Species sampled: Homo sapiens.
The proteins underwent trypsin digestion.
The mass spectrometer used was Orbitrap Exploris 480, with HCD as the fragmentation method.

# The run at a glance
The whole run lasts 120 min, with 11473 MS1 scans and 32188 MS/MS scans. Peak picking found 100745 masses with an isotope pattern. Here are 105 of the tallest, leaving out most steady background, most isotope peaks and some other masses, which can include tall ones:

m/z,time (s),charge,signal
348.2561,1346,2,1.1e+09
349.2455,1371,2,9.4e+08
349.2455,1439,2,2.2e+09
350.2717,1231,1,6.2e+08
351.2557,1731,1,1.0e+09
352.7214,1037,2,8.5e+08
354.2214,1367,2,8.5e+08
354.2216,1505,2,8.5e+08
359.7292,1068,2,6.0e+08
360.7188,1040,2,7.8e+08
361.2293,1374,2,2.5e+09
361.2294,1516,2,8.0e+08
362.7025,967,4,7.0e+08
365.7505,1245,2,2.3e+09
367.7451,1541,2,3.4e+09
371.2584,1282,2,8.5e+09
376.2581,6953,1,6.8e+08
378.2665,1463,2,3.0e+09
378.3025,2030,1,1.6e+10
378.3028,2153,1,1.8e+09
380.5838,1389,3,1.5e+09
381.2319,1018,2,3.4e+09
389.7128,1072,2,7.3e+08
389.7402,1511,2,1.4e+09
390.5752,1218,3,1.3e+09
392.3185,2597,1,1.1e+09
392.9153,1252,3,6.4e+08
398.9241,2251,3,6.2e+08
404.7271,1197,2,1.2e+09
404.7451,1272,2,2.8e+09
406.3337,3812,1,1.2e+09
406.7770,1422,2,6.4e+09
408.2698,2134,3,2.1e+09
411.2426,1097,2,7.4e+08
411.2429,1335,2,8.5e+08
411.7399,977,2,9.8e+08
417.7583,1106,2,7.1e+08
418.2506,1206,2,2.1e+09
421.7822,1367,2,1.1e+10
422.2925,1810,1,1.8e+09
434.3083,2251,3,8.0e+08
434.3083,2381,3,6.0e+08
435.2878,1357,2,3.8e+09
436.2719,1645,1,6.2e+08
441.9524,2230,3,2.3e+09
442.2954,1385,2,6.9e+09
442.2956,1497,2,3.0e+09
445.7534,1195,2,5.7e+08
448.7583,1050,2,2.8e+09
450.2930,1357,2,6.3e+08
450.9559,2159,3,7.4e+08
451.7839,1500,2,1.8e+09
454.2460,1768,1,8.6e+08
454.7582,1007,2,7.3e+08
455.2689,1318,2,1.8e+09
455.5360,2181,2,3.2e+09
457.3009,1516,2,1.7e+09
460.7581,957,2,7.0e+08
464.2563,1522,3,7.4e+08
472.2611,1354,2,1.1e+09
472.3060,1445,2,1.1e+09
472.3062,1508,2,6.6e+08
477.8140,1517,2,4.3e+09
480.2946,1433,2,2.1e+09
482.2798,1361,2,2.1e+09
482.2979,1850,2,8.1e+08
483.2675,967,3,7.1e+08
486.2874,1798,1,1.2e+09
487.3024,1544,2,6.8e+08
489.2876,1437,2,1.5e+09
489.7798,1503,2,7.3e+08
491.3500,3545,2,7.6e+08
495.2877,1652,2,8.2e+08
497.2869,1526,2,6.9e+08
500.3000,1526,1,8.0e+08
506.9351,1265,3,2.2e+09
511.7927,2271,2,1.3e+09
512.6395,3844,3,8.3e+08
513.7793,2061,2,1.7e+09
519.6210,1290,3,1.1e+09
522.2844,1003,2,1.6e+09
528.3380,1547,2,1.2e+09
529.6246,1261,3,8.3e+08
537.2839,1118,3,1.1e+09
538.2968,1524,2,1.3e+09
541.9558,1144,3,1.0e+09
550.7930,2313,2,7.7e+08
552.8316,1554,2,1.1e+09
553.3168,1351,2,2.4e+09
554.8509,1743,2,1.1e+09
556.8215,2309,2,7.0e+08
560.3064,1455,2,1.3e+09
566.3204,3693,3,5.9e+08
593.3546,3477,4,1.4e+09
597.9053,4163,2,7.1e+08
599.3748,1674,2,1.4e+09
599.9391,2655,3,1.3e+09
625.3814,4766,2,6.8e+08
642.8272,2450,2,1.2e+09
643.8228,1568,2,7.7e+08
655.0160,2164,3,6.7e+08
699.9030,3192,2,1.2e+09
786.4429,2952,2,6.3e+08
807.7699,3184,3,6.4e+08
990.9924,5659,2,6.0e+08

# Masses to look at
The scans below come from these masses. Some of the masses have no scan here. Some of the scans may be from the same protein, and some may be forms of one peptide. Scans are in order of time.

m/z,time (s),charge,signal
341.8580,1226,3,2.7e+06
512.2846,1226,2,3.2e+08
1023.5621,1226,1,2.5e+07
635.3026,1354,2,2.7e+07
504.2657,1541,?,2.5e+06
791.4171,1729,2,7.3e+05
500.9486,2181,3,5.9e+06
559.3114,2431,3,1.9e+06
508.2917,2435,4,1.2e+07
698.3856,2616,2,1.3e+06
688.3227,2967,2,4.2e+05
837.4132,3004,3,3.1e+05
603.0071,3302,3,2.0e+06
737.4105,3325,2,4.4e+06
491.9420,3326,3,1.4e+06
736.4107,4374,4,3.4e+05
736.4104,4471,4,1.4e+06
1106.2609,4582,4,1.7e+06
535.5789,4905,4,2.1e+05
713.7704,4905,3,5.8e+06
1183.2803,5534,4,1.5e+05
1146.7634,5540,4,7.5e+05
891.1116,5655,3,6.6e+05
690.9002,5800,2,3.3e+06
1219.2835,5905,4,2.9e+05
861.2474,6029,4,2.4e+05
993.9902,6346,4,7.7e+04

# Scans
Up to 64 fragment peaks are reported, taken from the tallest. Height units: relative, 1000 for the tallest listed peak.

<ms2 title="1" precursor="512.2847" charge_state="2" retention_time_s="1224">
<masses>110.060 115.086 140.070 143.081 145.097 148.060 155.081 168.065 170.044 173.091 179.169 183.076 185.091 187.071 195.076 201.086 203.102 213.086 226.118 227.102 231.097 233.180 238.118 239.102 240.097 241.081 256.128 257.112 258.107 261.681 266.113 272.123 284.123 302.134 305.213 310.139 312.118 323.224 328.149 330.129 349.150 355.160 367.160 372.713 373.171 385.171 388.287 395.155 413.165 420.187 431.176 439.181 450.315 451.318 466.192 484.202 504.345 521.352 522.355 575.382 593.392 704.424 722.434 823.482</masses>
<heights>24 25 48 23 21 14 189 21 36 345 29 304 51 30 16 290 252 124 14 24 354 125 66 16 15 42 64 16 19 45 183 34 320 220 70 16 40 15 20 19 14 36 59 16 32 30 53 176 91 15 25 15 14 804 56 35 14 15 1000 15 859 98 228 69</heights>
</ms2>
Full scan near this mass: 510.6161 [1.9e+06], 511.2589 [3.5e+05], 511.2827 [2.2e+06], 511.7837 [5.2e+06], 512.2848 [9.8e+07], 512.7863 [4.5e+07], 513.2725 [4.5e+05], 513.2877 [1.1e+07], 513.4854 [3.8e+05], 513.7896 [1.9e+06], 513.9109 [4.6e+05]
Best candidate: EATEAAK(tmtpro) (99%)
Peak labels: y1 +K(tmtpro) (451.318), y2 +A (522.355), y3 +A (593.392), y4 +E (722.434), y5 +T (823.482), b2 +EA (201.086), b3 +T (302.134), b4 +E (431.176), y2-H2O (504.345), y3-H2O (575.382), y4-H2O (704.424), b2-H2O (183.076), b3-H2O (284.123), b4-H2O (413.165), b5-H2O (484.202), a2 (173.091), internal-AA-CO (115.086), internal-AA (143.081), internal-TE-CO (203.102), internal-TE-H2O (213.086), internal-TE (231.097), internal-EAA (272.123), internal-ATEA (373.171), tag ion (305.213)

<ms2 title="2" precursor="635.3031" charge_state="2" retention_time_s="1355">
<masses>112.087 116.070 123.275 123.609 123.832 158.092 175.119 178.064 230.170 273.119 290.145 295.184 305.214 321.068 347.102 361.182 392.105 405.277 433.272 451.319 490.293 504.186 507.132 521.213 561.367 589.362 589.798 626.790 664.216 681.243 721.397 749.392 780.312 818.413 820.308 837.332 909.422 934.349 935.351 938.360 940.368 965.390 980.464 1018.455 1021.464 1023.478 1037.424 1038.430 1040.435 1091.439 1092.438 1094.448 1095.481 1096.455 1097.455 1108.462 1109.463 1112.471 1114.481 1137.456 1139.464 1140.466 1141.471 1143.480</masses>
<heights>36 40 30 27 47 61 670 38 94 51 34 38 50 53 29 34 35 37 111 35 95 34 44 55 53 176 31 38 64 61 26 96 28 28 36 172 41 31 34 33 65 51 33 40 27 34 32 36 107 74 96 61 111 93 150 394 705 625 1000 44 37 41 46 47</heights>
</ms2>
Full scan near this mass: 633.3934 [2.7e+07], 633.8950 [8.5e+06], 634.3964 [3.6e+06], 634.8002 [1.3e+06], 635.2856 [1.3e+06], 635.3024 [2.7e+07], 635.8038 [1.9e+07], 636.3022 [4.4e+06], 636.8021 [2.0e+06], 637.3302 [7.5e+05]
Best candidate: (tmtpro)-QGVC(cam)C(cam)ADR (99%)
Peak labels: y1 +R (175.119), y2 +D (290.145), y3 +A (361.182), y4 +C(cam) (521.213), y5 +C(cam) (681.243), y6 +V (780.312), y7 +G (837.332), b1 +(tmtpro)-Q (433.272), b2 +G (490.293), b3 +V (589.362), b4 +C(cam) (749.392), b5 +C(cam) (909.422), b6 +A (980.464), b7 +D (1095.481), y1-NH3 (158.092), y2-NH3 (273.119), y4-NH3 (504.186), y5-NH3 (664.216), y7-NH3 (820.308), a1 (405.277), a3 (561.367), a4 (721.397), prec-NH3++ (626.790), internal-C(cam)AD (347.102), internal-C(cam)C(cam)A (392.105), internal-C(cam)C(cam)AD (507.132), R-NH3 immonium (112.087), tag ion (305.214)

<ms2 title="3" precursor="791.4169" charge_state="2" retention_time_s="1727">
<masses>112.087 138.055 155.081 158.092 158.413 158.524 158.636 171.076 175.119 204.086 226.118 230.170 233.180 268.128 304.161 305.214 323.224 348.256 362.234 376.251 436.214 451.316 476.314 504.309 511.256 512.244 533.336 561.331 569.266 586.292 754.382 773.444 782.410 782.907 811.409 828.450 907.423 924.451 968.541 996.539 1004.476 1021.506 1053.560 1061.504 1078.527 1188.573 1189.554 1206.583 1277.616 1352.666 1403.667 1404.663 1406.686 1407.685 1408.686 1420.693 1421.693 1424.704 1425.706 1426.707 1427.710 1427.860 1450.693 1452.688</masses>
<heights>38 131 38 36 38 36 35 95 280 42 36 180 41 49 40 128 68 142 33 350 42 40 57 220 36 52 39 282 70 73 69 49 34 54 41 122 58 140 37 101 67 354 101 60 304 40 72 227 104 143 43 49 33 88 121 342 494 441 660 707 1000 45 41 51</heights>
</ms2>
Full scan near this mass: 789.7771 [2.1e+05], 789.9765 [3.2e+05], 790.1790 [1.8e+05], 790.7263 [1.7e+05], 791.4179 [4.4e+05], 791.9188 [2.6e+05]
Best candidate: unassigned

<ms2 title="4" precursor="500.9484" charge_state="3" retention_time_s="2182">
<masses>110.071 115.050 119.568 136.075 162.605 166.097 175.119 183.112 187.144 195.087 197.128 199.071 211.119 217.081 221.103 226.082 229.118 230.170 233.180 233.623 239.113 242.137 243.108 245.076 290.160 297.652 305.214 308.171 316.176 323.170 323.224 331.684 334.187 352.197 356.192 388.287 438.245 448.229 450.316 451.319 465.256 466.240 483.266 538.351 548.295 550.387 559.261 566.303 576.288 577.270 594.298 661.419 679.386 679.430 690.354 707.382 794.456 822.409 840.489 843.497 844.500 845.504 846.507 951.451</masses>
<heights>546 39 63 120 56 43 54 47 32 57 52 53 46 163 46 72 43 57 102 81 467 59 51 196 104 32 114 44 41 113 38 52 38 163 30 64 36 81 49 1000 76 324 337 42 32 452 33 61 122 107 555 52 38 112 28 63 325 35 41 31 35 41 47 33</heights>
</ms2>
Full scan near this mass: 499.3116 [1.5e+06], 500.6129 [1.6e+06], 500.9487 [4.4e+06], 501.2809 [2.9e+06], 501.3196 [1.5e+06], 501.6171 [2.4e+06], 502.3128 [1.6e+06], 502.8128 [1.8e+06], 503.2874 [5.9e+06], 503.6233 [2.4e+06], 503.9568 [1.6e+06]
Best candidate: HTLNQIDEVK(tmtpro) (99%)
Peak labels: y1 +K(tmtpro) (451.319), y2 +V (550.387), y3 +E (679.430), y4 +D (794.456), b2 +HT (239.113), b3 +L (352.197), b4 +N (466.240), b4++ (233.623), b5 +Q (594.298), b5++ (297.652), b6 +I (707.382), b7 +D (822.409), b8 +E (951.451), y3-H2O (661.419), b2-H2O (221.103), b3-H2O (334.187), b4-H2O (448.229), b5-H2O (576.288), b5-NH3 (577.270), b6-NH3 (690.354), a2 (211.119), a4 (438.245), a5 (566.303), a6 (679.386), internal-DE-CO (217.081), internal-ID (229.118), internal-NQ (243.108), internal-DE (245.076), internal-LNQ (356.192), H immonium (110.071), tag ion (305.214)

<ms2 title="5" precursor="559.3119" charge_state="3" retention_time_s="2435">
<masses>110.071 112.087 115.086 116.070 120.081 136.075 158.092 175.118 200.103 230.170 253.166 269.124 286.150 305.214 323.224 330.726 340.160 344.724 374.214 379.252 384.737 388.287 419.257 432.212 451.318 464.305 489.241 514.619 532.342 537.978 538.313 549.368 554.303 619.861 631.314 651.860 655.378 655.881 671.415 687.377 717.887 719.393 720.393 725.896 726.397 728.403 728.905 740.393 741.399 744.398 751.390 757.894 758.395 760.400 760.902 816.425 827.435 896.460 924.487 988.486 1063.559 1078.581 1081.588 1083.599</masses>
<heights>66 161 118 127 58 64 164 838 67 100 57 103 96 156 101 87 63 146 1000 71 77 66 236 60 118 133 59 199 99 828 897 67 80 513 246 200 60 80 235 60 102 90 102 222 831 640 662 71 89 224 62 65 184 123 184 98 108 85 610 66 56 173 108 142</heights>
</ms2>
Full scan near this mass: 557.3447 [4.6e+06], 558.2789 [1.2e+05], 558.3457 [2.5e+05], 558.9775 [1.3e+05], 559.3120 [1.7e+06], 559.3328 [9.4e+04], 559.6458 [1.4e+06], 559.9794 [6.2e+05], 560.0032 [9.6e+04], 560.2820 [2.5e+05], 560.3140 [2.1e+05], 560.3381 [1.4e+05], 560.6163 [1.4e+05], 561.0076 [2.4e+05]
Best candidate: (tmtpro)-NLRPM(ox)LAADAQR (99%)
Peak labels: y1 +R (175.118), y3 +AQ (374.214), y4 +D (489.241), y6 +AA (631.314), y7 +L (744.398), y9 +PM(ox) (988.486), b1 +(tmtpro)-N (419.257), b2 +L (532.342), b3++ +R (344.724), b9++ (651.860), b10++ +A (687.377), y1-NH3 (158.092), y2-NH3 (286.150), y8-CH4SO (827.435), y9-CH4SO (924.487), b3-NH3 (671.415), b4-NH3++ (384.737), prec-CH4SO+++ (537.978), R-NH3 immonium (112.087), tag ion (305.214), prec-CH4SO+++ iso1 (538.313)

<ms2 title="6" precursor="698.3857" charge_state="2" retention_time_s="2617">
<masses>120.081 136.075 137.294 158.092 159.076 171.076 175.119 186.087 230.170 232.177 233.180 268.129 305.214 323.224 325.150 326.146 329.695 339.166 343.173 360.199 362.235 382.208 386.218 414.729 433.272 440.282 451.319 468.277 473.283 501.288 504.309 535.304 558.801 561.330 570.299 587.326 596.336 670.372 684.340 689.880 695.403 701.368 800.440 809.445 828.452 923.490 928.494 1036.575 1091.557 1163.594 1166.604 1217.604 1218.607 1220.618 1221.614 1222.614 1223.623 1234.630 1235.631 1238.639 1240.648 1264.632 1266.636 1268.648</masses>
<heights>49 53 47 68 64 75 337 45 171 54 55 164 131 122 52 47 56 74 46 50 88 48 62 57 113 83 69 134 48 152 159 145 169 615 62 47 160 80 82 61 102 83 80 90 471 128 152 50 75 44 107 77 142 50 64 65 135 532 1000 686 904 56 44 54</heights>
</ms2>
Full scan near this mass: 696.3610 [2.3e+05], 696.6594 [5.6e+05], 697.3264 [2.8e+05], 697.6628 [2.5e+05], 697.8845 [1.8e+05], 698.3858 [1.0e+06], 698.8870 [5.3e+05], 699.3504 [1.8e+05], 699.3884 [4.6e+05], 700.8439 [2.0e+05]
Best candidate: (tmtpro)-YQVNNLGQR (99%)
Peak labels: y1 +R (175.119), y3 +GQ (360.199), y4 +L (473.283), y5 +N (587.326), y6 +N (701.368), y7 +V (800.440), y8 +Q (928.494), b1 +(tmtpro)-Y (468.277), b2 +Q (596.336), b3 +V (695.403), b4 +N (809.445), b5 +N (923.490), b6 +L (1036.575), y1-NH3 (158.092), y3-NH3 (343.173), y5-NH3 (570.299), y6-NH3 (684.340), a1 (440.282), prec-NH3++ (689.880), Y immonium (136.075), tag ion (305.214)

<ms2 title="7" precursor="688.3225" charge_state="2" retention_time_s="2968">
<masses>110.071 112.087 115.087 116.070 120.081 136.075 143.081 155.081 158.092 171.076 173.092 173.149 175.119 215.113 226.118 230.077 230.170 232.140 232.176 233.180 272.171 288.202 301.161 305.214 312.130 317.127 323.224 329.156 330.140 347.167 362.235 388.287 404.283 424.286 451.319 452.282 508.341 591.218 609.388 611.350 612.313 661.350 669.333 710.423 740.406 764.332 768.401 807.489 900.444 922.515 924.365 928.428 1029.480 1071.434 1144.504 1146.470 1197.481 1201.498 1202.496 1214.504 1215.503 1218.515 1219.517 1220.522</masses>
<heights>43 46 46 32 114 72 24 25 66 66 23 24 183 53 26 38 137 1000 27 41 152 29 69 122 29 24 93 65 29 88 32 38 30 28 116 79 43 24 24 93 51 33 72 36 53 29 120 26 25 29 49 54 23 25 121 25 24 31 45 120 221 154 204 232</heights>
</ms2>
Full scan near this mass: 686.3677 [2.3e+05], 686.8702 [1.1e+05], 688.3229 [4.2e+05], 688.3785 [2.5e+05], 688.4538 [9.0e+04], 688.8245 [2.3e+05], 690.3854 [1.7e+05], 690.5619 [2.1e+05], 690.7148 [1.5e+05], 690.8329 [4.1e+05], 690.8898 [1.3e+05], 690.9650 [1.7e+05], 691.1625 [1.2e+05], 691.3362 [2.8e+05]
Best candidate: (tmtpro)-FC(cam)GVC(cam)TDGR (99%)
Peak labels: y1 +R (175.119), y2 +G (232.140), y3 +D (347.167), y7 (764.332), y8 +C(cam) (924.365), b1 +(tmtpro)-F (452.282), b2 +C(cam) (612.313), b3 +G (669.333), b4 +V (768.401), b5 +C(cam) (928.428), b6 +T (1029.480), b7 +D (1144.504), y1-NH3 (158.092), y2-NH3 (215.113), y3-H2O (329.156), y3-NH3 (330.140), y5-NH3 (591.218), a1 (424.286), a4 (740.406), a5 (900.444), internal-C(cam)GV (317.127), R-NH3 immonium (112.087), F immonium (120.081), tag ion (305.214)

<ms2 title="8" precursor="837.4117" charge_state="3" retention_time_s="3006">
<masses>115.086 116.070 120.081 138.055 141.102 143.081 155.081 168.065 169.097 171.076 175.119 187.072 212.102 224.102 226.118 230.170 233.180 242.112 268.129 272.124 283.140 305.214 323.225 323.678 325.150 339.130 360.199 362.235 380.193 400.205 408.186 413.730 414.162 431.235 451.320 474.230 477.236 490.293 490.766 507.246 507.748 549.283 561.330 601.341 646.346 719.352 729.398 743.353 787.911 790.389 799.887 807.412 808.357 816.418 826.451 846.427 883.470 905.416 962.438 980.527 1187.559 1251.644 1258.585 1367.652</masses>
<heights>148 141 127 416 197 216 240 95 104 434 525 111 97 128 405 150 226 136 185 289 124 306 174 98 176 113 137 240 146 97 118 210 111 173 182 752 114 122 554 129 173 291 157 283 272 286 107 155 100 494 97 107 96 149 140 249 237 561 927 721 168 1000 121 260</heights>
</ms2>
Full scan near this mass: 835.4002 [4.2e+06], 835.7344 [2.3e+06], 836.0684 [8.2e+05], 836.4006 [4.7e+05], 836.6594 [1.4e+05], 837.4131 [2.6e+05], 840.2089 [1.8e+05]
Best candidate: (tmtpro)-GEPGDDGPSGAEGPPGPQGLAGQR with an M+3 precursor (90%)
Peak labels: y1 +R (175.119), y3 +GQ (360.199), y4 +A (431.235), y6 +GL (601.341), y7 +Q (729.398), y8 +P (826.451), y8++ (413.730), y9 +G (883.470), y10 +P (980.527), y10++ (490.766), b1 +(tmtpro)-G (362.235), internal-GPS-H2O (224.102), internal-GPS (242.112), internal-GPQ (283.140), internal-PGPQ (380.193), tag ion (305.214)

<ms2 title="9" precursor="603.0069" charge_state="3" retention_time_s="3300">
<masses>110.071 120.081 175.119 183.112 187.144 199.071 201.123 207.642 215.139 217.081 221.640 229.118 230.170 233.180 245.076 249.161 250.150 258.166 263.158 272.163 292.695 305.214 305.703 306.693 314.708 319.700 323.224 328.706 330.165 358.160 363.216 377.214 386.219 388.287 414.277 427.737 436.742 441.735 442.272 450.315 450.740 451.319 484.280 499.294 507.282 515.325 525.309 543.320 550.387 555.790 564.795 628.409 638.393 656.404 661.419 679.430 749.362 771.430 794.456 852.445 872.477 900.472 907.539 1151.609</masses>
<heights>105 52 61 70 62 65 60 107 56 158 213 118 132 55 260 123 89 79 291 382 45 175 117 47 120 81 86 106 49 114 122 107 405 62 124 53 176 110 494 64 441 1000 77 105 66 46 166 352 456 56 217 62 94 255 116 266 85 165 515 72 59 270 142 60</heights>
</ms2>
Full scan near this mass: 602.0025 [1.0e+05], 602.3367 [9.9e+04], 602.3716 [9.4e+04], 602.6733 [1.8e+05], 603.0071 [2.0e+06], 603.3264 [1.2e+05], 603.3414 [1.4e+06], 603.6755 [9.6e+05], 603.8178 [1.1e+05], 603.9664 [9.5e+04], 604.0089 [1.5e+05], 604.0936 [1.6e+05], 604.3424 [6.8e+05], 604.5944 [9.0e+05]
Against scan 4, the neutral mass is about 306.18 Da heavier. Shared peaks include scan 4's y1, y2, y3 and y4. Shifted by that mass, divided by the ion's charge: that scan's b5 to 900.472, b5++ to 450.740.
Best candidate: (tmtpro)-HTLN(deam)Q(deam)IDEVK(tmtpro) (99%)
Peak labels: y1 +K(tmtpro) (451.319), y2 +V (550.387), y3 +E (679.430), y4 +D (794.456), y5 +I (907.539), y7 +N(deam)Q(deam) (1151.609), b1 +(tmtpro)-H (442.272), b1++ (221.640), b2 +T (543.320), b2++ (272.163), b3 +L (656.404), b3++ (328.706), b4 +N(deam) (771.430), b4++ (386.219), b5 +Q(deam) (900.472), b5++ (450.740), b6++ +I (507.282), b7++ +D (564.795), y3-H2O (661.419), b2-H2O (525.309), b2-H2O++ (263.158), b3-H2O (638.393), b3-H2O++ (319.700), b4-H2O++ (377.214), b5-H2O++ (441.735), b7-H2O++ (555.790), a1 (414.277), a2 (515.325), a3 (628.409), a5 (872.477), internal-TL-CO (187.144), internal-LN(deam)-CO (201.123), internal-TL (215.139), internal-N(deam)Q(deam)-CO (217.081), internal-LN(deam) (229.118), internal-N(deam)Q(deam) (245.076), internal-TLN(deam) (330.165), internal-LN(deam)Q(deam) (358.160), H immonium (110.071), tag ion (305.214)

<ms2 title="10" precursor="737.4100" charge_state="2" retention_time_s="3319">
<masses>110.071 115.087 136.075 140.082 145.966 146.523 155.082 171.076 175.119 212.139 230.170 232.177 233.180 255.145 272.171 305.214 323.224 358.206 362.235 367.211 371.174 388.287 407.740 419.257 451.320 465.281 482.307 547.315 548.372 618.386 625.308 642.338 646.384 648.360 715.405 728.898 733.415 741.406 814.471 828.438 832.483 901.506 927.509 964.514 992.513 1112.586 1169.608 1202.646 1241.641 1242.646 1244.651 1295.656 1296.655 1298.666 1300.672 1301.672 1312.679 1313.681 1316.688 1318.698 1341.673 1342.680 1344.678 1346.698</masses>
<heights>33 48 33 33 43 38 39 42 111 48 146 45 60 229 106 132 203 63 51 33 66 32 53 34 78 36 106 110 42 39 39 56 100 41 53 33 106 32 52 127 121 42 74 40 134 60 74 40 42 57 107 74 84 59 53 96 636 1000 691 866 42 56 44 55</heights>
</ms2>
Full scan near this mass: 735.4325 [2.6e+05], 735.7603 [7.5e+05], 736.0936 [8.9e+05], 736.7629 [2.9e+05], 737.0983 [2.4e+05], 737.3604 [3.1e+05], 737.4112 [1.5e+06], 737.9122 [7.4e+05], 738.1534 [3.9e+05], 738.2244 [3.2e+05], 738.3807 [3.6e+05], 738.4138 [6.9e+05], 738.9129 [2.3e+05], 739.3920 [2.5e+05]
Best candidate: (tmtpro)-GGQVSVC(cam)PLPR (99%)
Peak labels: y1 +R (175.119), y2 +P (272.171), y4 +PL (482.307), y5 +C(cam) (642.338), y6 +V (741.406), y7 +S (828.438), y8 +V (927.509), y10 +GQ (1112.586), b1 +(tmtpro)-G (362.235), b2 +G (419.257), b3 +Q (547.315), b4 +V (646.384), b5 +S (733.415), b6 +V (832.483), b7 +C(cam) (992.513), b9 +PL (1202.646), y2-NH3 (255.145), y4-NH3 (465.281), y5-NH3 (625.308), b5-H2O (715.405), b6-H2O (814.471), a4 (618.386), a7 (964.514), prec-NH3++ (728.898), internal-C(cam)PL (371.174), tag ion (305.214)

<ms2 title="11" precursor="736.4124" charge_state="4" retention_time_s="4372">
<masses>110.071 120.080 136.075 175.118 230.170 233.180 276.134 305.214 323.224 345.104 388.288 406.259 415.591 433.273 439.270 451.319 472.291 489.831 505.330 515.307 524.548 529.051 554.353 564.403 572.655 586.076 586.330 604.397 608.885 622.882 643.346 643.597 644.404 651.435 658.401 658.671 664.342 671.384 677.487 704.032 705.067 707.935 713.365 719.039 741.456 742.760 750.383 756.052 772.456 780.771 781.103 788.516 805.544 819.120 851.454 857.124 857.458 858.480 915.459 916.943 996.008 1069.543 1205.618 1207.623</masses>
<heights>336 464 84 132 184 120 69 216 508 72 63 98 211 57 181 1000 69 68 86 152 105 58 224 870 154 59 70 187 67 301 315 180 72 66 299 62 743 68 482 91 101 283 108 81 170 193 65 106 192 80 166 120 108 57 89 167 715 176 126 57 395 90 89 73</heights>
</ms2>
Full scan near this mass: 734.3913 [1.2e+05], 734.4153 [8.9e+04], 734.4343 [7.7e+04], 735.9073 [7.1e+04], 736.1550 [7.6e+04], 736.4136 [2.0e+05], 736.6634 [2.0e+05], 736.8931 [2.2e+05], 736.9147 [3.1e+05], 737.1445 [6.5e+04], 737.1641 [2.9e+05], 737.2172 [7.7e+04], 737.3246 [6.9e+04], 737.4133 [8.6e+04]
Best candidate: (tmtpro)-QLK(tmtpro)EHAVEGDC(cam)DFQLLK(tmtpro) (99%)
Peak labels: y1 +K(tmtpro) (451.319), y2 +L (564.403), y3 +L (677.487), y4 +Q (805.544), b1 +(tmtpro)-Q (433.273), b3++ +LK(tmtpro) (489.831), b4++ +E (554.353), b5++ +H (622.882), b5+++ (415.591), b6++ +A (658.401), b6+++ (439.270), b7++ +V (707.935), b7+++ (472.291), b8++ +E (772.456), b8+++ (515.307), b10++ +GD (858.480), b10+++ (572.655), b12++ +C(cam)D (996.008), b12+++ (664.342), b13++ +F (1069.543), b13+++ (713.365), b14+++ +Q (756.052), y4-NH3 (788.516), internal-FQ (276.134), H immonium (110.071), F immonium (120.080), tag ion (305.214)

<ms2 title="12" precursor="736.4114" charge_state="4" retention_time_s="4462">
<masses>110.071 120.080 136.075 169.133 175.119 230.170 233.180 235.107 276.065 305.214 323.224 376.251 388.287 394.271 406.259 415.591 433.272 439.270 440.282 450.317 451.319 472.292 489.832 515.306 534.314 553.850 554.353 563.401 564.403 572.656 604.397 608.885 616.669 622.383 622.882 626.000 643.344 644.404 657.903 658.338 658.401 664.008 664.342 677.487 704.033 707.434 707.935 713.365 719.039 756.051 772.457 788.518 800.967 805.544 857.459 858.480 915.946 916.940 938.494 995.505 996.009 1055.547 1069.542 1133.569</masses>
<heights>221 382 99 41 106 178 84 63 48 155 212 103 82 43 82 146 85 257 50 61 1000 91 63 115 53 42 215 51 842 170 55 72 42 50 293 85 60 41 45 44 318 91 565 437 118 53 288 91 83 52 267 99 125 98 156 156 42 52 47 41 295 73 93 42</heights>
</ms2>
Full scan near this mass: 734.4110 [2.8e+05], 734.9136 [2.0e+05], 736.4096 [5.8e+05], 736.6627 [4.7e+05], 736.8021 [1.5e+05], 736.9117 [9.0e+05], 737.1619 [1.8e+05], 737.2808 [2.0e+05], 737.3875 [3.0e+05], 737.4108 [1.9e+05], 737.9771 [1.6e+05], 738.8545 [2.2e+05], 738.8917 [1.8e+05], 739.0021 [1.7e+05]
Same precursor as scan 11, but 2 min later. Recurring here: that scan's b12+++, b13++, b13+++, b14+++, y1, y2, y3 and y4.
Best candidate: (tmtpro)-QLK(tmtpro)EHAVEGDC(cam)DFQLLK(tmtpro) (99%)
Peak labels: y1 +K(tmtpro) (451.319), y2 +L (564.403), y3 +L (677.487), y4 +Q (805.544), b1 +(tmtpro)-Q (433.272), b3++ +LK(tmtpro) (489.832), b4++ +E (554.353), b5++ +H (622.882), b5+++ (415.591), b6++ +A (658.401), b6+++ (439.270), b7++ +V (707.935), b7+++ (472.292), b8++ +E (772.457), b8+++ (515.306), b9++ +G (800.967), b10++ +D (858.480), b10+++ (572.656), b11++ +C(cam) (938.494), b11+++ (626.000), b12++ +D (996.009), b12+++ (664.342), b13++ +F (1069.542), b13+++ (713.365), b14++ +Q (1133.569), b14+++ (756.051), y4-NH3 (788.518), internal-DC(cam) (276.065), H immonium (110.071), F immonium (120.080), tag ion (305.214)

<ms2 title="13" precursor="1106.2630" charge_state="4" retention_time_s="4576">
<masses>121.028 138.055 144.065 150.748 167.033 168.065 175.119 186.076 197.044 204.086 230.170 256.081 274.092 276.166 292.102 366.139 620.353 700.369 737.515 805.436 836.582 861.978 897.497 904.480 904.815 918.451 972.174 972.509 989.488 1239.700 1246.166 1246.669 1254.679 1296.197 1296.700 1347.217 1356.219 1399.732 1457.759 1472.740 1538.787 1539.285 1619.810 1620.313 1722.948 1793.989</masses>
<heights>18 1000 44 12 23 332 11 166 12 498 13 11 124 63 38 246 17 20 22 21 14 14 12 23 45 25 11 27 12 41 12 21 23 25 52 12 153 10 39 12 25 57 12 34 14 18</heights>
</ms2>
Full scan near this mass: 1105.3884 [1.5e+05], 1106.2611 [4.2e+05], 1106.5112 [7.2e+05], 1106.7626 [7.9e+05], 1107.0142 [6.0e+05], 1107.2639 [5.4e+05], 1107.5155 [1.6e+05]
Best candidate: (tmtpro)-K(tmtpro)VC(cam)QDC(cam)PLLAPLN(HexNAc4Hex5NeuAc1)DTR (90%)
Peak labels: y1 +R (175.119), y2 +T (276.166), b1 +(tmtpro)-K(tmtpro) (737.515), b2 +V (836.582), b5 +C(cam)QD (1239.700), b5++ (620.353), b6 +C(cam) (1399.732), b6++ (700.369), b8++ +PL (805.436), b9 +L (1722.948), b9++ (861.978), b10 +A (1793.989), b10++ (897.497), oxonium HexNAc fragment (138.055), oxonium HexNAc fragment (144.065), oxonium HexNAc-2H2O (168.065), oxonium HexNAc-H2O (186.076), oxonium HexNAc (204.086), oxonium NeuAc-H2O (274.092), oxonium NeuAc (292.102), oxonium HexHexNAc (366.139), Y1+++ (904.480), Y2+++ (972.174), Y0++ (1254.679), Y1++ (1356.219), Y2++ (1457.759), Y3++ (1538.787), Y4++ (1619.810), Y1+++ iso1 (904.815), Y2+++ iso1 (972.509), Y3++ iso1 (1539.285), Y4++ iso1 (1620.313)

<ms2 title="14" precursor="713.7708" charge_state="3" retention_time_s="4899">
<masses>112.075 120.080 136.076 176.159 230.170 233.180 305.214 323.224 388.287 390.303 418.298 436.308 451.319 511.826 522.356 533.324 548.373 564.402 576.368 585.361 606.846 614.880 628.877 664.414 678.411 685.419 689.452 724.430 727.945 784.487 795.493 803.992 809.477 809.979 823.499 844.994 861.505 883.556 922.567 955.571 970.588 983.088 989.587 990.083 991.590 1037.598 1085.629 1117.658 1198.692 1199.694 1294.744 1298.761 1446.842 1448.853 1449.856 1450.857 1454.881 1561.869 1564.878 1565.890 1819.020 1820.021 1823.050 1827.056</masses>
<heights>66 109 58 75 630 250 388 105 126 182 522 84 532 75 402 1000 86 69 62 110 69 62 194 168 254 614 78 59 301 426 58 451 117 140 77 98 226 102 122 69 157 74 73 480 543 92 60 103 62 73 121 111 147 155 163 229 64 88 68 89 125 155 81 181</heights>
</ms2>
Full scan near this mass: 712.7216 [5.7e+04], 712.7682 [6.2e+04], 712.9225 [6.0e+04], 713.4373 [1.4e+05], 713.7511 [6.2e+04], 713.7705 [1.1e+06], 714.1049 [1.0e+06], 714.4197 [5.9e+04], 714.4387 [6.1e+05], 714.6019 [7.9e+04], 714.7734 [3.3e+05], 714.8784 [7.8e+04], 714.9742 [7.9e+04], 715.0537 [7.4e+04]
Best candidate: (tmtpro)-LDGK(tmtpro)FSVVYAK(tmtpro) (99%)
Peak labels: y1 +K(tmtpro) (451.319), y2 +A (522.356), y3 +Y (685.419), y4 +V (784.487), y5 +V (883.556), y6 +S (970.588), y7 +F (1117.658), y9++ +GK(tmtpro) (803.992), y10++ +D (861.505), b1 +(tmtpro)-L (418.298), b2 +D (533.324), b4++ +GK(tmtpro) (511.826), b5++ +F (585.361), b6++ +S (628.877), b7++ +V (678.411), b8 +V (1454.881), b8++ (727.945), b9++ +Y (809.477), b10++ +A (844.994), a1 (390.303), internal-GK(tmtpro)FS (724.430), F immonium (120.080), Y immonium (136.076), tag ion (305.214), b9++ iso1 (809.979)

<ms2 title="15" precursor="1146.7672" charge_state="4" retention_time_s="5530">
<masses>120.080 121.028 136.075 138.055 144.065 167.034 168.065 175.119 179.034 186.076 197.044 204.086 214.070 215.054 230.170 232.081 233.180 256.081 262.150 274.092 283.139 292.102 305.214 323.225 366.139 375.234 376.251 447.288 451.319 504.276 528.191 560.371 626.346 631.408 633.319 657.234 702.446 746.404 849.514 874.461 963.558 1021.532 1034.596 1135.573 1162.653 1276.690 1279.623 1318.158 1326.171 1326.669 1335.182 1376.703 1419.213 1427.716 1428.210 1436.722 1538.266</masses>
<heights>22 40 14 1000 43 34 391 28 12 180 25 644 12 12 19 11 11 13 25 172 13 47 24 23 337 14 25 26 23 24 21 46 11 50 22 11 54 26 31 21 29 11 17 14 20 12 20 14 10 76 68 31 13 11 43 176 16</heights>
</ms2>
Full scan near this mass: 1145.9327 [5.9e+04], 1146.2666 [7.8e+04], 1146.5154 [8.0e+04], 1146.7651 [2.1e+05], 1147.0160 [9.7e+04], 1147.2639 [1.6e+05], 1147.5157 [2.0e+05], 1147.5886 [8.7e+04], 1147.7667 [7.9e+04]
Best candidate: (tmtpro)-AALAAFNAQNN(HexNAc4Hex5NeuAc1)GSNFQLEEISR with an M+1 precursor (90%)
Peak labels: y1 +R (175.119), y2 +S (262.150), y3 +I (375.234), y4 +E (504.276), y5 +E (633.319), y6 +L (746.404), y7 +Q (874.461), y8 +F (1021.532), y9 +N (1135.573), y11 +GS (1279.623), b1 +(tmtpro)-A (376.251), b2 +A (447.288), b3 +L (560.371), b4 +A (631.408), b5 +A (702.446), b6 +F (849.514), b7 +N (963.558), b8 +A (1034.596), b9 +Q (1162.653), b10 +N (1276.690), oxonium HexNAc fragment (138.055), oxonium HexNAc fragment (144.065), oxonium HexNAc-2H2O (168.065), oxonium HexNAc-H2O (186.076), oxonium HexNAc (204.086), oxonium NeuAc-H2O (274.092), oxonium NeuAc (292.102), oxonium HexHexNAc (366.139), oxonium Hex2HexNAc (528.191), oxonium HexHexNAcNeuAc (657.234), Y0++ (1335.182), Y1++ (1436.722), Y2++ (1538.266), F immonium (120.080), tag ion (305.214)

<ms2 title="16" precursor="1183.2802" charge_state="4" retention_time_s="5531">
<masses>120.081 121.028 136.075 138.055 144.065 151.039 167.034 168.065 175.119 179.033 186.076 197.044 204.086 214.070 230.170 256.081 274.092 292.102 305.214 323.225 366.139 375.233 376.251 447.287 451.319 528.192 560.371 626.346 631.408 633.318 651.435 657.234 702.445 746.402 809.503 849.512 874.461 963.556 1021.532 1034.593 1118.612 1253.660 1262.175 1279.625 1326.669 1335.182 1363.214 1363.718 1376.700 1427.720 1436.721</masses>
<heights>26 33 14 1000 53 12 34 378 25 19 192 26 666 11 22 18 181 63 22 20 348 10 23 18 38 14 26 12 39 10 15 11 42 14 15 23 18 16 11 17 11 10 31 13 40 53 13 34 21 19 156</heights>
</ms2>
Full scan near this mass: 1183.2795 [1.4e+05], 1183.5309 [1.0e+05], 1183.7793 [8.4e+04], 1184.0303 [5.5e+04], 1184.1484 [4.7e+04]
Best candidate: (tmtpro)-AALAAFNAQNNGSNFQLEEISR with an N-glycan of about 2061 Da, composition not settled (90%)
Peak labels: y1 +R (175.119), y3 +IS (375.233), y5 +EE (633.318), y6 +L (746.402), y7 +Q (874.461), y8 +F (1021.532), y11 +GSN (1279.625), b1 +(tmtpro)-A (376.251), b2 +A (447.287), b3 +L (560.371), b4 +A (631.408), b5 +A (702.445), b6 +F (849.512), b7 +N (963.556), b8 +A (1034.593), oxonium HexNAc fragment (138.055), oxonium HexNAc fragment (144.065), oxonium HexNAc-2H2O (168.065), oxonium HexNAc-H2O (186.076), oxonium HexNAc (204.086), oxonium HexHexNAc (366.139), oxonium Hex2HexNAc (528.192), Y0++ (1335.182), Y1++ (1436.721), F immonium (120.081), tag ion (305.214)

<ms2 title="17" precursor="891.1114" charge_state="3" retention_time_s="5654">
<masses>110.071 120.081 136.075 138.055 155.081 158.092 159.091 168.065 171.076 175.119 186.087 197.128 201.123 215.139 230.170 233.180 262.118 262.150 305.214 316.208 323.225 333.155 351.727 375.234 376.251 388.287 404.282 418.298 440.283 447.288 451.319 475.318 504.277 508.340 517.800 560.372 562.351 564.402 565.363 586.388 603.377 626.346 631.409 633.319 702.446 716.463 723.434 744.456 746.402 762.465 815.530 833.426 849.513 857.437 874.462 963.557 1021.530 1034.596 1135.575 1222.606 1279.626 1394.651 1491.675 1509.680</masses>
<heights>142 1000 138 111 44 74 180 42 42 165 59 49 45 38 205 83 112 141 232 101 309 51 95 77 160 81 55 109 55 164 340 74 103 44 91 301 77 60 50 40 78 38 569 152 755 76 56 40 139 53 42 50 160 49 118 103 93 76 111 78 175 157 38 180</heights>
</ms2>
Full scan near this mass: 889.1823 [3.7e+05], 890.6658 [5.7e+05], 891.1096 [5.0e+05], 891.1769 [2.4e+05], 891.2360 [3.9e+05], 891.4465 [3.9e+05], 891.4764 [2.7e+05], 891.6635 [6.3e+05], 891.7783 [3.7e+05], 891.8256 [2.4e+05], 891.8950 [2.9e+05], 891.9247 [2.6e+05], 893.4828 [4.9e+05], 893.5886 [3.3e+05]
Best candidate: (tmtpro)-AALAAFNAQN(deam)N(deam)GSNFQLEEISR (98%)
Peak labels: y1 +R (175.119), y2 +S (262.150), y3 +I (375.234), y4 +E (504.277), y5 +E (633.319), y6 +L (746.402), y7 +Q (874.462), y8 +F (1021.530), y9 +N (1135.575), y10 +S (1222.606), y11 +G (1279.626), y12 +N(deam) (1394.651), y13 +N(deam) (1509.680), b1 +(tmtpro)-A (376.251), b2 +A (447.288), b3 +L (560.372), b4 +A (631.409), b5 +A (702.446), b6 +F (849.513), b7 +N (963.557), b8 +A (1034.596), y1-NH3 (158.092), y7-NH3 (857.437), y13-H2O (1491.675), internal-NA (186.087), internal-IS (201.123), internal-FN (262.118), internal-AFN (333.155), F immonium (120.081), tag ion (305.214)

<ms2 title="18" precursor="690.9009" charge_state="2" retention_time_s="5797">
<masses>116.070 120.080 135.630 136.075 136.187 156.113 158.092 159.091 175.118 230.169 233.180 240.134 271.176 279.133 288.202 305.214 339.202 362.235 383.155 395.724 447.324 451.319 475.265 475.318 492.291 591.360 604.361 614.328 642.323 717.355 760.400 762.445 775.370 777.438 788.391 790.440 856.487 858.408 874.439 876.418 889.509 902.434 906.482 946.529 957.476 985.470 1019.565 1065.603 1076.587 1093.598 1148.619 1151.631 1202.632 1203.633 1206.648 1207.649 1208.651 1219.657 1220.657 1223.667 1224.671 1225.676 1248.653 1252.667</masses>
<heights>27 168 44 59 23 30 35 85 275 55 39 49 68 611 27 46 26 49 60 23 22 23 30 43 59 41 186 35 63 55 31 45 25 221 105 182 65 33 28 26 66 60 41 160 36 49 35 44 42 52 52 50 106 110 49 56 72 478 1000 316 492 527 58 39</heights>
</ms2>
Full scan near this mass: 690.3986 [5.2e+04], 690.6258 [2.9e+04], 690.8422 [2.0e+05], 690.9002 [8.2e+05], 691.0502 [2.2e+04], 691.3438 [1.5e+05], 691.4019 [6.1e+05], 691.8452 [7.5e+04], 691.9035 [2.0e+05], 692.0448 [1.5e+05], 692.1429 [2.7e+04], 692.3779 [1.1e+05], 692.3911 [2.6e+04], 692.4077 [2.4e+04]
Best candidate: (tmtpro)-GLEWVGFIR (99%)
Peak labels: y1 +R (175.118), y2 +I (288.202), y4 +GF (492.291), y5 +V (591.360), y6 +W (777.438), y7 +E (906.482), y8 +L (1019.565), b1 +(tmtpro)-G (362.235), b2 +L (475.318), b3 +E (604.361), b4 +W (790.440), b5 +V (889.509), b6 +G (946.529), b7 +F (1093.598), y1-NH3 (158.092), y2-NH3 (271.176), y4-NH3 (475.265), a2 (447.324), a4 (762.445), a7 (1065.603), F immonium (120.080), W immonium (159.091), tag ion (305.214)

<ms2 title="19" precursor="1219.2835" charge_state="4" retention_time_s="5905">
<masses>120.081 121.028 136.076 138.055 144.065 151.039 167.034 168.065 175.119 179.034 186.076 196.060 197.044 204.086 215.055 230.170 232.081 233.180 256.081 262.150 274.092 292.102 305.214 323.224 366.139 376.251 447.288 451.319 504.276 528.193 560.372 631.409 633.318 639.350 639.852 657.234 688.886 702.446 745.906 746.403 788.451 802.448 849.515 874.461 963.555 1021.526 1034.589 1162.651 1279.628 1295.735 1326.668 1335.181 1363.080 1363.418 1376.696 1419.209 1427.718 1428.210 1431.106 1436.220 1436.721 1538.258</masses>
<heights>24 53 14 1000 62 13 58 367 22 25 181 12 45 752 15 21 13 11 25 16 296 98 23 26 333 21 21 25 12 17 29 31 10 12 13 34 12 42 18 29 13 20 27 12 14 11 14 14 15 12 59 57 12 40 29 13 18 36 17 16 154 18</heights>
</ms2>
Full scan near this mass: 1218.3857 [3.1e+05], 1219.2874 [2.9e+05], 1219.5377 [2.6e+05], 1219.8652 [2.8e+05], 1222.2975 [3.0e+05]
Best candidate: (tmtpro)-AALAAFNAQNN(HexNAc4Hex5NeuAc2)GSNFQLEEISR (90%)
Peak labels: y1 +R (175.119), y2 +S (262.150), y4 +EI (504.276), y5 +E (633.318), y6 +L (746.403), y7 +Q (874.461), y8 +F (1021.526), y11 +GSN (1279.628), b1 +(tmtpro)-A (376.251), b2 +A (447.288), b3 +L (560.372), b4 +A (631.409), b5 +A (702.446), b6 +F (849.515), b7 +N (963.555), b8 +A (1034.589), b9 +Q (1162.651), oxonium HexNAc fragment (138.055), oxonium HexNAc fragment (144.065), oxonium HexNAc-2H2O (168.065), oxonium HexNAc-H2O (186.076), oxonium HexNAc (204.086), oxonium NeuAc-H2O (274.092), oxonium NeuAc (292.102), oxonium HexHexNAc (366.139), oxonium Hex2HexNAc (528.193), oxonium HexHexNAcNeuAc (657.234), Y0++ (1335.181), Y1++ (1436.721), Y2++ (1538.258), F immonium (120.081), tag ion (305.214)

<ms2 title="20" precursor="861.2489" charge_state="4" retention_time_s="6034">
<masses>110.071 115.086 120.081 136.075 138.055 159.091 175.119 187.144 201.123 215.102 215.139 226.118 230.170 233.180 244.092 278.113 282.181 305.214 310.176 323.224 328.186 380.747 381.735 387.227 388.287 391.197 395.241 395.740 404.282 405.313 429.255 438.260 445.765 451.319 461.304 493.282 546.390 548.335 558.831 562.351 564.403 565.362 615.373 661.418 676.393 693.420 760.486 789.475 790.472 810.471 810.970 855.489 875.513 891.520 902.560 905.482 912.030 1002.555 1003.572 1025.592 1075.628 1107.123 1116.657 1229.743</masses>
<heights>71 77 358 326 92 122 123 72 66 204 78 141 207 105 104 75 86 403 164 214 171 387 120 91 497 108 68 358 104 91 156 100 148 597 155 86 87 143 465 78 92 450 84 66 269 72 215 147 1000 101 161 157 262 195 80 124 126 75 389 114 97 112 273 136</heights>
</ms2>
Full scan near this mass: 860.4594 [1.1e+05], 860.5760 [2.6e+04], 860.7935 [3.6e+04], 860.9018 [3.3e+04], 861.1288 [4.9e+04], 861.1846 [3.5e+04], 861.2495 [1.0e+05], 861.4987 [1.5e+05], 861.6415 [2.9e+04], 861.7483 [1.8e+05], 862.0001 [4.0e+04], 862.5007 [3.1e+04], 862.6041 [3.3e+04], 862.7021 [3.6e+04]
Best candidate: (ac)-ATLK(tmtpro)DQLIYNLLK(tmtpro)EEQTPQNK(tmtpro) (99%)
Peak labels: y1 +K(tmtpro) (451.319), y2 +N (565.362), y3 +Q (693.420), y4 +P (790.472), y4++ (395.740), y5 +T (891.520), y9++ (855.489), y10++ +L (912.030), y12++ +NL (1025.592), y13++ +Y (1107.123), b2 +(ac)-AT (215.102), b3 +L (328.186), b4 +K(tmtpro) (760.486), b4++ (380.747), b5 +D (875.513), b5++ (438.260), b6 +Q (1003.572), b7 +L (1116.657), b7++ (558.831), b8 +I (1229.743), b8++ (615.373), b11++ +YNL (810.471), y2-NH3 (548.335), y3-NH3 (676.393), y4-NH3++ (387.227), y6-NH3 (1002.555), b3-H2O (310.176), b5-H2O++ (429.255), b6-H2O++ (493.282), internal-TL-CO (187.144), internal-TL (215.139), internal-PQ (226.118), internal-DQ (244.092), internal-YN (278.113), internal-IYN (391.197), internal-LK(tmtpro) (546.390), internal-K(tmtpro)E (562.351), internal-LK(tmtpro)D (661.418), internal-LK(tmtpro)DQ (789.475), Y immonium (136.075), tag ion (305.214), b11++ iso1 (810.970)

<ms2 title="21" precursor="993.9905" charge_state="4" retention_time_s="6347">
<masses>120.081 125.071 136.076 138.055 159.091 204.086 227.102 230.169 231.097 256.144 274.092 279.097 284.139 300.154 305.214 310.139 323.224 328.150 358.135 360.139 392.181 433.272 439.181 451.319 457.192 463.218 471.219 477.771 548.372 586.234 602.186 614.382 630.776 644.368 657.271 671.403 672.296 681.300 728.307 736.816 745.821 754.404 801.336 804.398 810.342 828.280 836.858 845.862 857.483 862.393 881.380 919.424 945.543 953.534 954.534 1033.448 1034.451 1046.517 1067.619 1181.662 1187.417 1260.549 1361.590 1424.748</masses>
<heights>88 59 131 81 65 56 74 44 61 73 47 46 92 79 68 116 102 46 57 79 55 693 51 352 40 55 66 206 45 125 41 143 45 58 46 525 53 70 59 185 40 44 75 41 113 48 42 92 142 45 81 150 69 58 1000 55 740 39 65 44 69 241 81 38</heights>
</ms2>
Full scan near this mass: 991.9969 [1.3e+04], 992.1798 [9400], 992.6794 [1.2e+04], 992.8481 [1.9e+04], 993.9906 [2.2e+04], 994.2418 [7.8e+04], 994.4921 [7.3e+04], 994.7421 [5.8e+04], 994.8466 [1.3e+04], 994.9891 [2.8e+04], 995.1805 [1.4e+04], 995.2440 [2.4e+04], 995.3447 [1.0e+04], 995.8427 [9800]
Best candidate: (tmtpro)-QPNC(cam)DDPETEEAALVAIDYIN(deam)QNLPWGYK(tmtpro) (65%); alternatively (tmtpro)-QPNC(cam)DDPETEEAALVAIDYINQ(deam)NLPWGYK(tmtpro) (15%); alternatively (tmtpro)-QPNC(cam)DDPETEEAALVAIDYINQN(deam)LPWGYK(tmtpro) (5%)
Peak labels (top candidate): y1 +K(tmtpro) (451.319), y2 +Y (614.382), y3 +G (671.403), y4 +W (857.483), y5 +P (954.534), y5++ (477.771), y6 +L (1067.619), y7 +N (1181.662), y9 +N(deam)Q (1424.748), b1 +(tmtpro)-Q (433.272), b3 +PN (644.368), b4 +C(cam) (804.398), b5 +D (919.424), b6 +D (1034.451), b8 +PE (1260.549), b9 +T (1361.590), internal-PE (227.102), internal-ET (231.097), internal-PW-CO (256.144), internal-DY (279.097), internal-PW (284.139), internal-AID (300.154), internal-PET-H2O (310.139), internal-PET (328.150), internal-N(deam)QN (358.135), internal-ETE (360.139), internal-IDY (392.181), internal-PETE (457.192), internal-AIDY (463.218), internal-IN(deam)QN (471.219), internal-PETEE (586.234), internal-PNC(cam)DD (602.186), internal-PETEEA (657.271), Y immonium (136.076), W immonium (159.091), tag ion (305.214)

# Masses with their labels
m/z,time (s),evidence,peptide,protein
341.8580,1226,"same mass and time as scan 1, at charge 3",EATEAAK(tmtpro),AHSG
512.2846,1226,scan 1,EATEAAK(tmtpro),AHSG
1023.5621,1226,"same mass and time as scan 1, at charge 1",EATEAAK(tmtpro),AHSG
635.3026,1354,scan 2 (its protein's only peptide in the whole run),(tmtpro)-QGVC(cam)C(cam)ADR,GRN (rests on one peptide)
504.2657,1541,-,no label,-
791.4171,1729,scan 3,no label,-
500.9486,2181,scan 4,HTLNQIDEVK(tmtpro),AHSG
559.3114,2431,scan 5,(tmtpro)-NLRPM(ox)LAADAQR,ITGAX
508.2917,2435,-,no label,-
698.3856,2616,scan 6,(tmtpro)-YQVNNLGQR,ITGAX
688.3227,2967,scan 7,(tmtpro)-FC(cam)GVC(cam)TDGR,CCN2
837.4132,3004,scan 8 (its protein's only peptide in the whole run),(tmtpro)-GEPGDDGPSGAEGPPGPQGLAGQR with an M+3 precursor,COL2A1 (rests on one peptide)
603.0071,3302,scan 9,(tmtpro)-HTLN(deam)Q(deam)IDEVK(tmtpro),AHSG
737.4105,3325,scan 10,(tmtpro)-GGQVSVC(cam)PLPR,ITGAX (or a close relative)
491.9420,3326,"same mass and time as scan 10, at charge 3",(tmtpro)-GGQVSVC(cam)PLPR,ITGAX (or a close relative)
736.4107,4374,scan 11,(tmtpro)-QLK(tmtpro)EHAVEGDC(cam)DFQLLK(tmtpro),AHSG
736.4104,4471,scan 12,(tmtpro)-QLK(tmtpro)EHAVEGDC(cam)DFQLLK(tmtpro),AHSG
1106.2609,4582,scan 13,(tmtpro)-K(tmtpro)VC(cam)QDC(cam)PLLAPLN(HexNAc4Hex5NeuAc1)DTR,AHSG
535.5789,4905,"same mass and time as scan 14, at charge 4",(tmtpro)-LDGK(tmtpro)FSVVYAK(tmtpro),AHSG
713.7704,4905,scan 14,(tmtpro)-LDGK(tmtpro)FSVVYAK(tmtpro),AHSG
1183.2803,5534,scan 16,"(tmtpro)-AALAAFNAQNNGSNFQLEEISR with an N-glycan of about 2061 Da, composition not settled",AHSG
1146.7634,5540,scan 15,(tmtpro)-AALAAFNAQNN(HexNAc4Hex5NeuAc1)GSNFQLEEISR with an M+1 precursor,AHSG
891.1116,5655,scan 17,(tmtpro)-AALAAFNAQN(deam)N(deam)GSNFQLEEISR,AHSG
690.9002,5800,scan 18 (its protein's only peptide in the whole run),(tmtpro)-GLEWVGFIR,IGHV3-49 (rests on one peptide)
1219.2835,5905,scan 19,(tmtpro)-AALAAFNAQNN(HexNAc4Hex5NeuAc2)GSNFQLEEISR,AHSG
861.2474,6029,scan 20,(ac)-ATLK(tmtpro)DQLIYNLLK(tmtpro)EEQTPQNK(tmtpro),LDHA
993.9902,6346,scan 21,(tmtpro)-QPNC(cam)DDPETEEAALVAIDYIN(deam)QNLPWGYK(tmtpro) (uncertain),AHSG

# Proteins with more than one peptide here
- Scans 1, 4, 9, 11, 12, 13, 14, 15, 16, 17, 19 and 21: 7 peptides of Alpha-2-HS-glycoprotein (AHSG, P02765). These scans cover residues 29-67, 104-131, 144-159, 166-187 and 212-218 of its 367 residues.
- Scans 5, 6 and 10: 3 peptides of Integrin alpha-X (ITGAX, P20702). These scans cover residues 489-499, 748-759 and 955-963 of its 1163 residues. 1 of the peptides could also come from a close relative.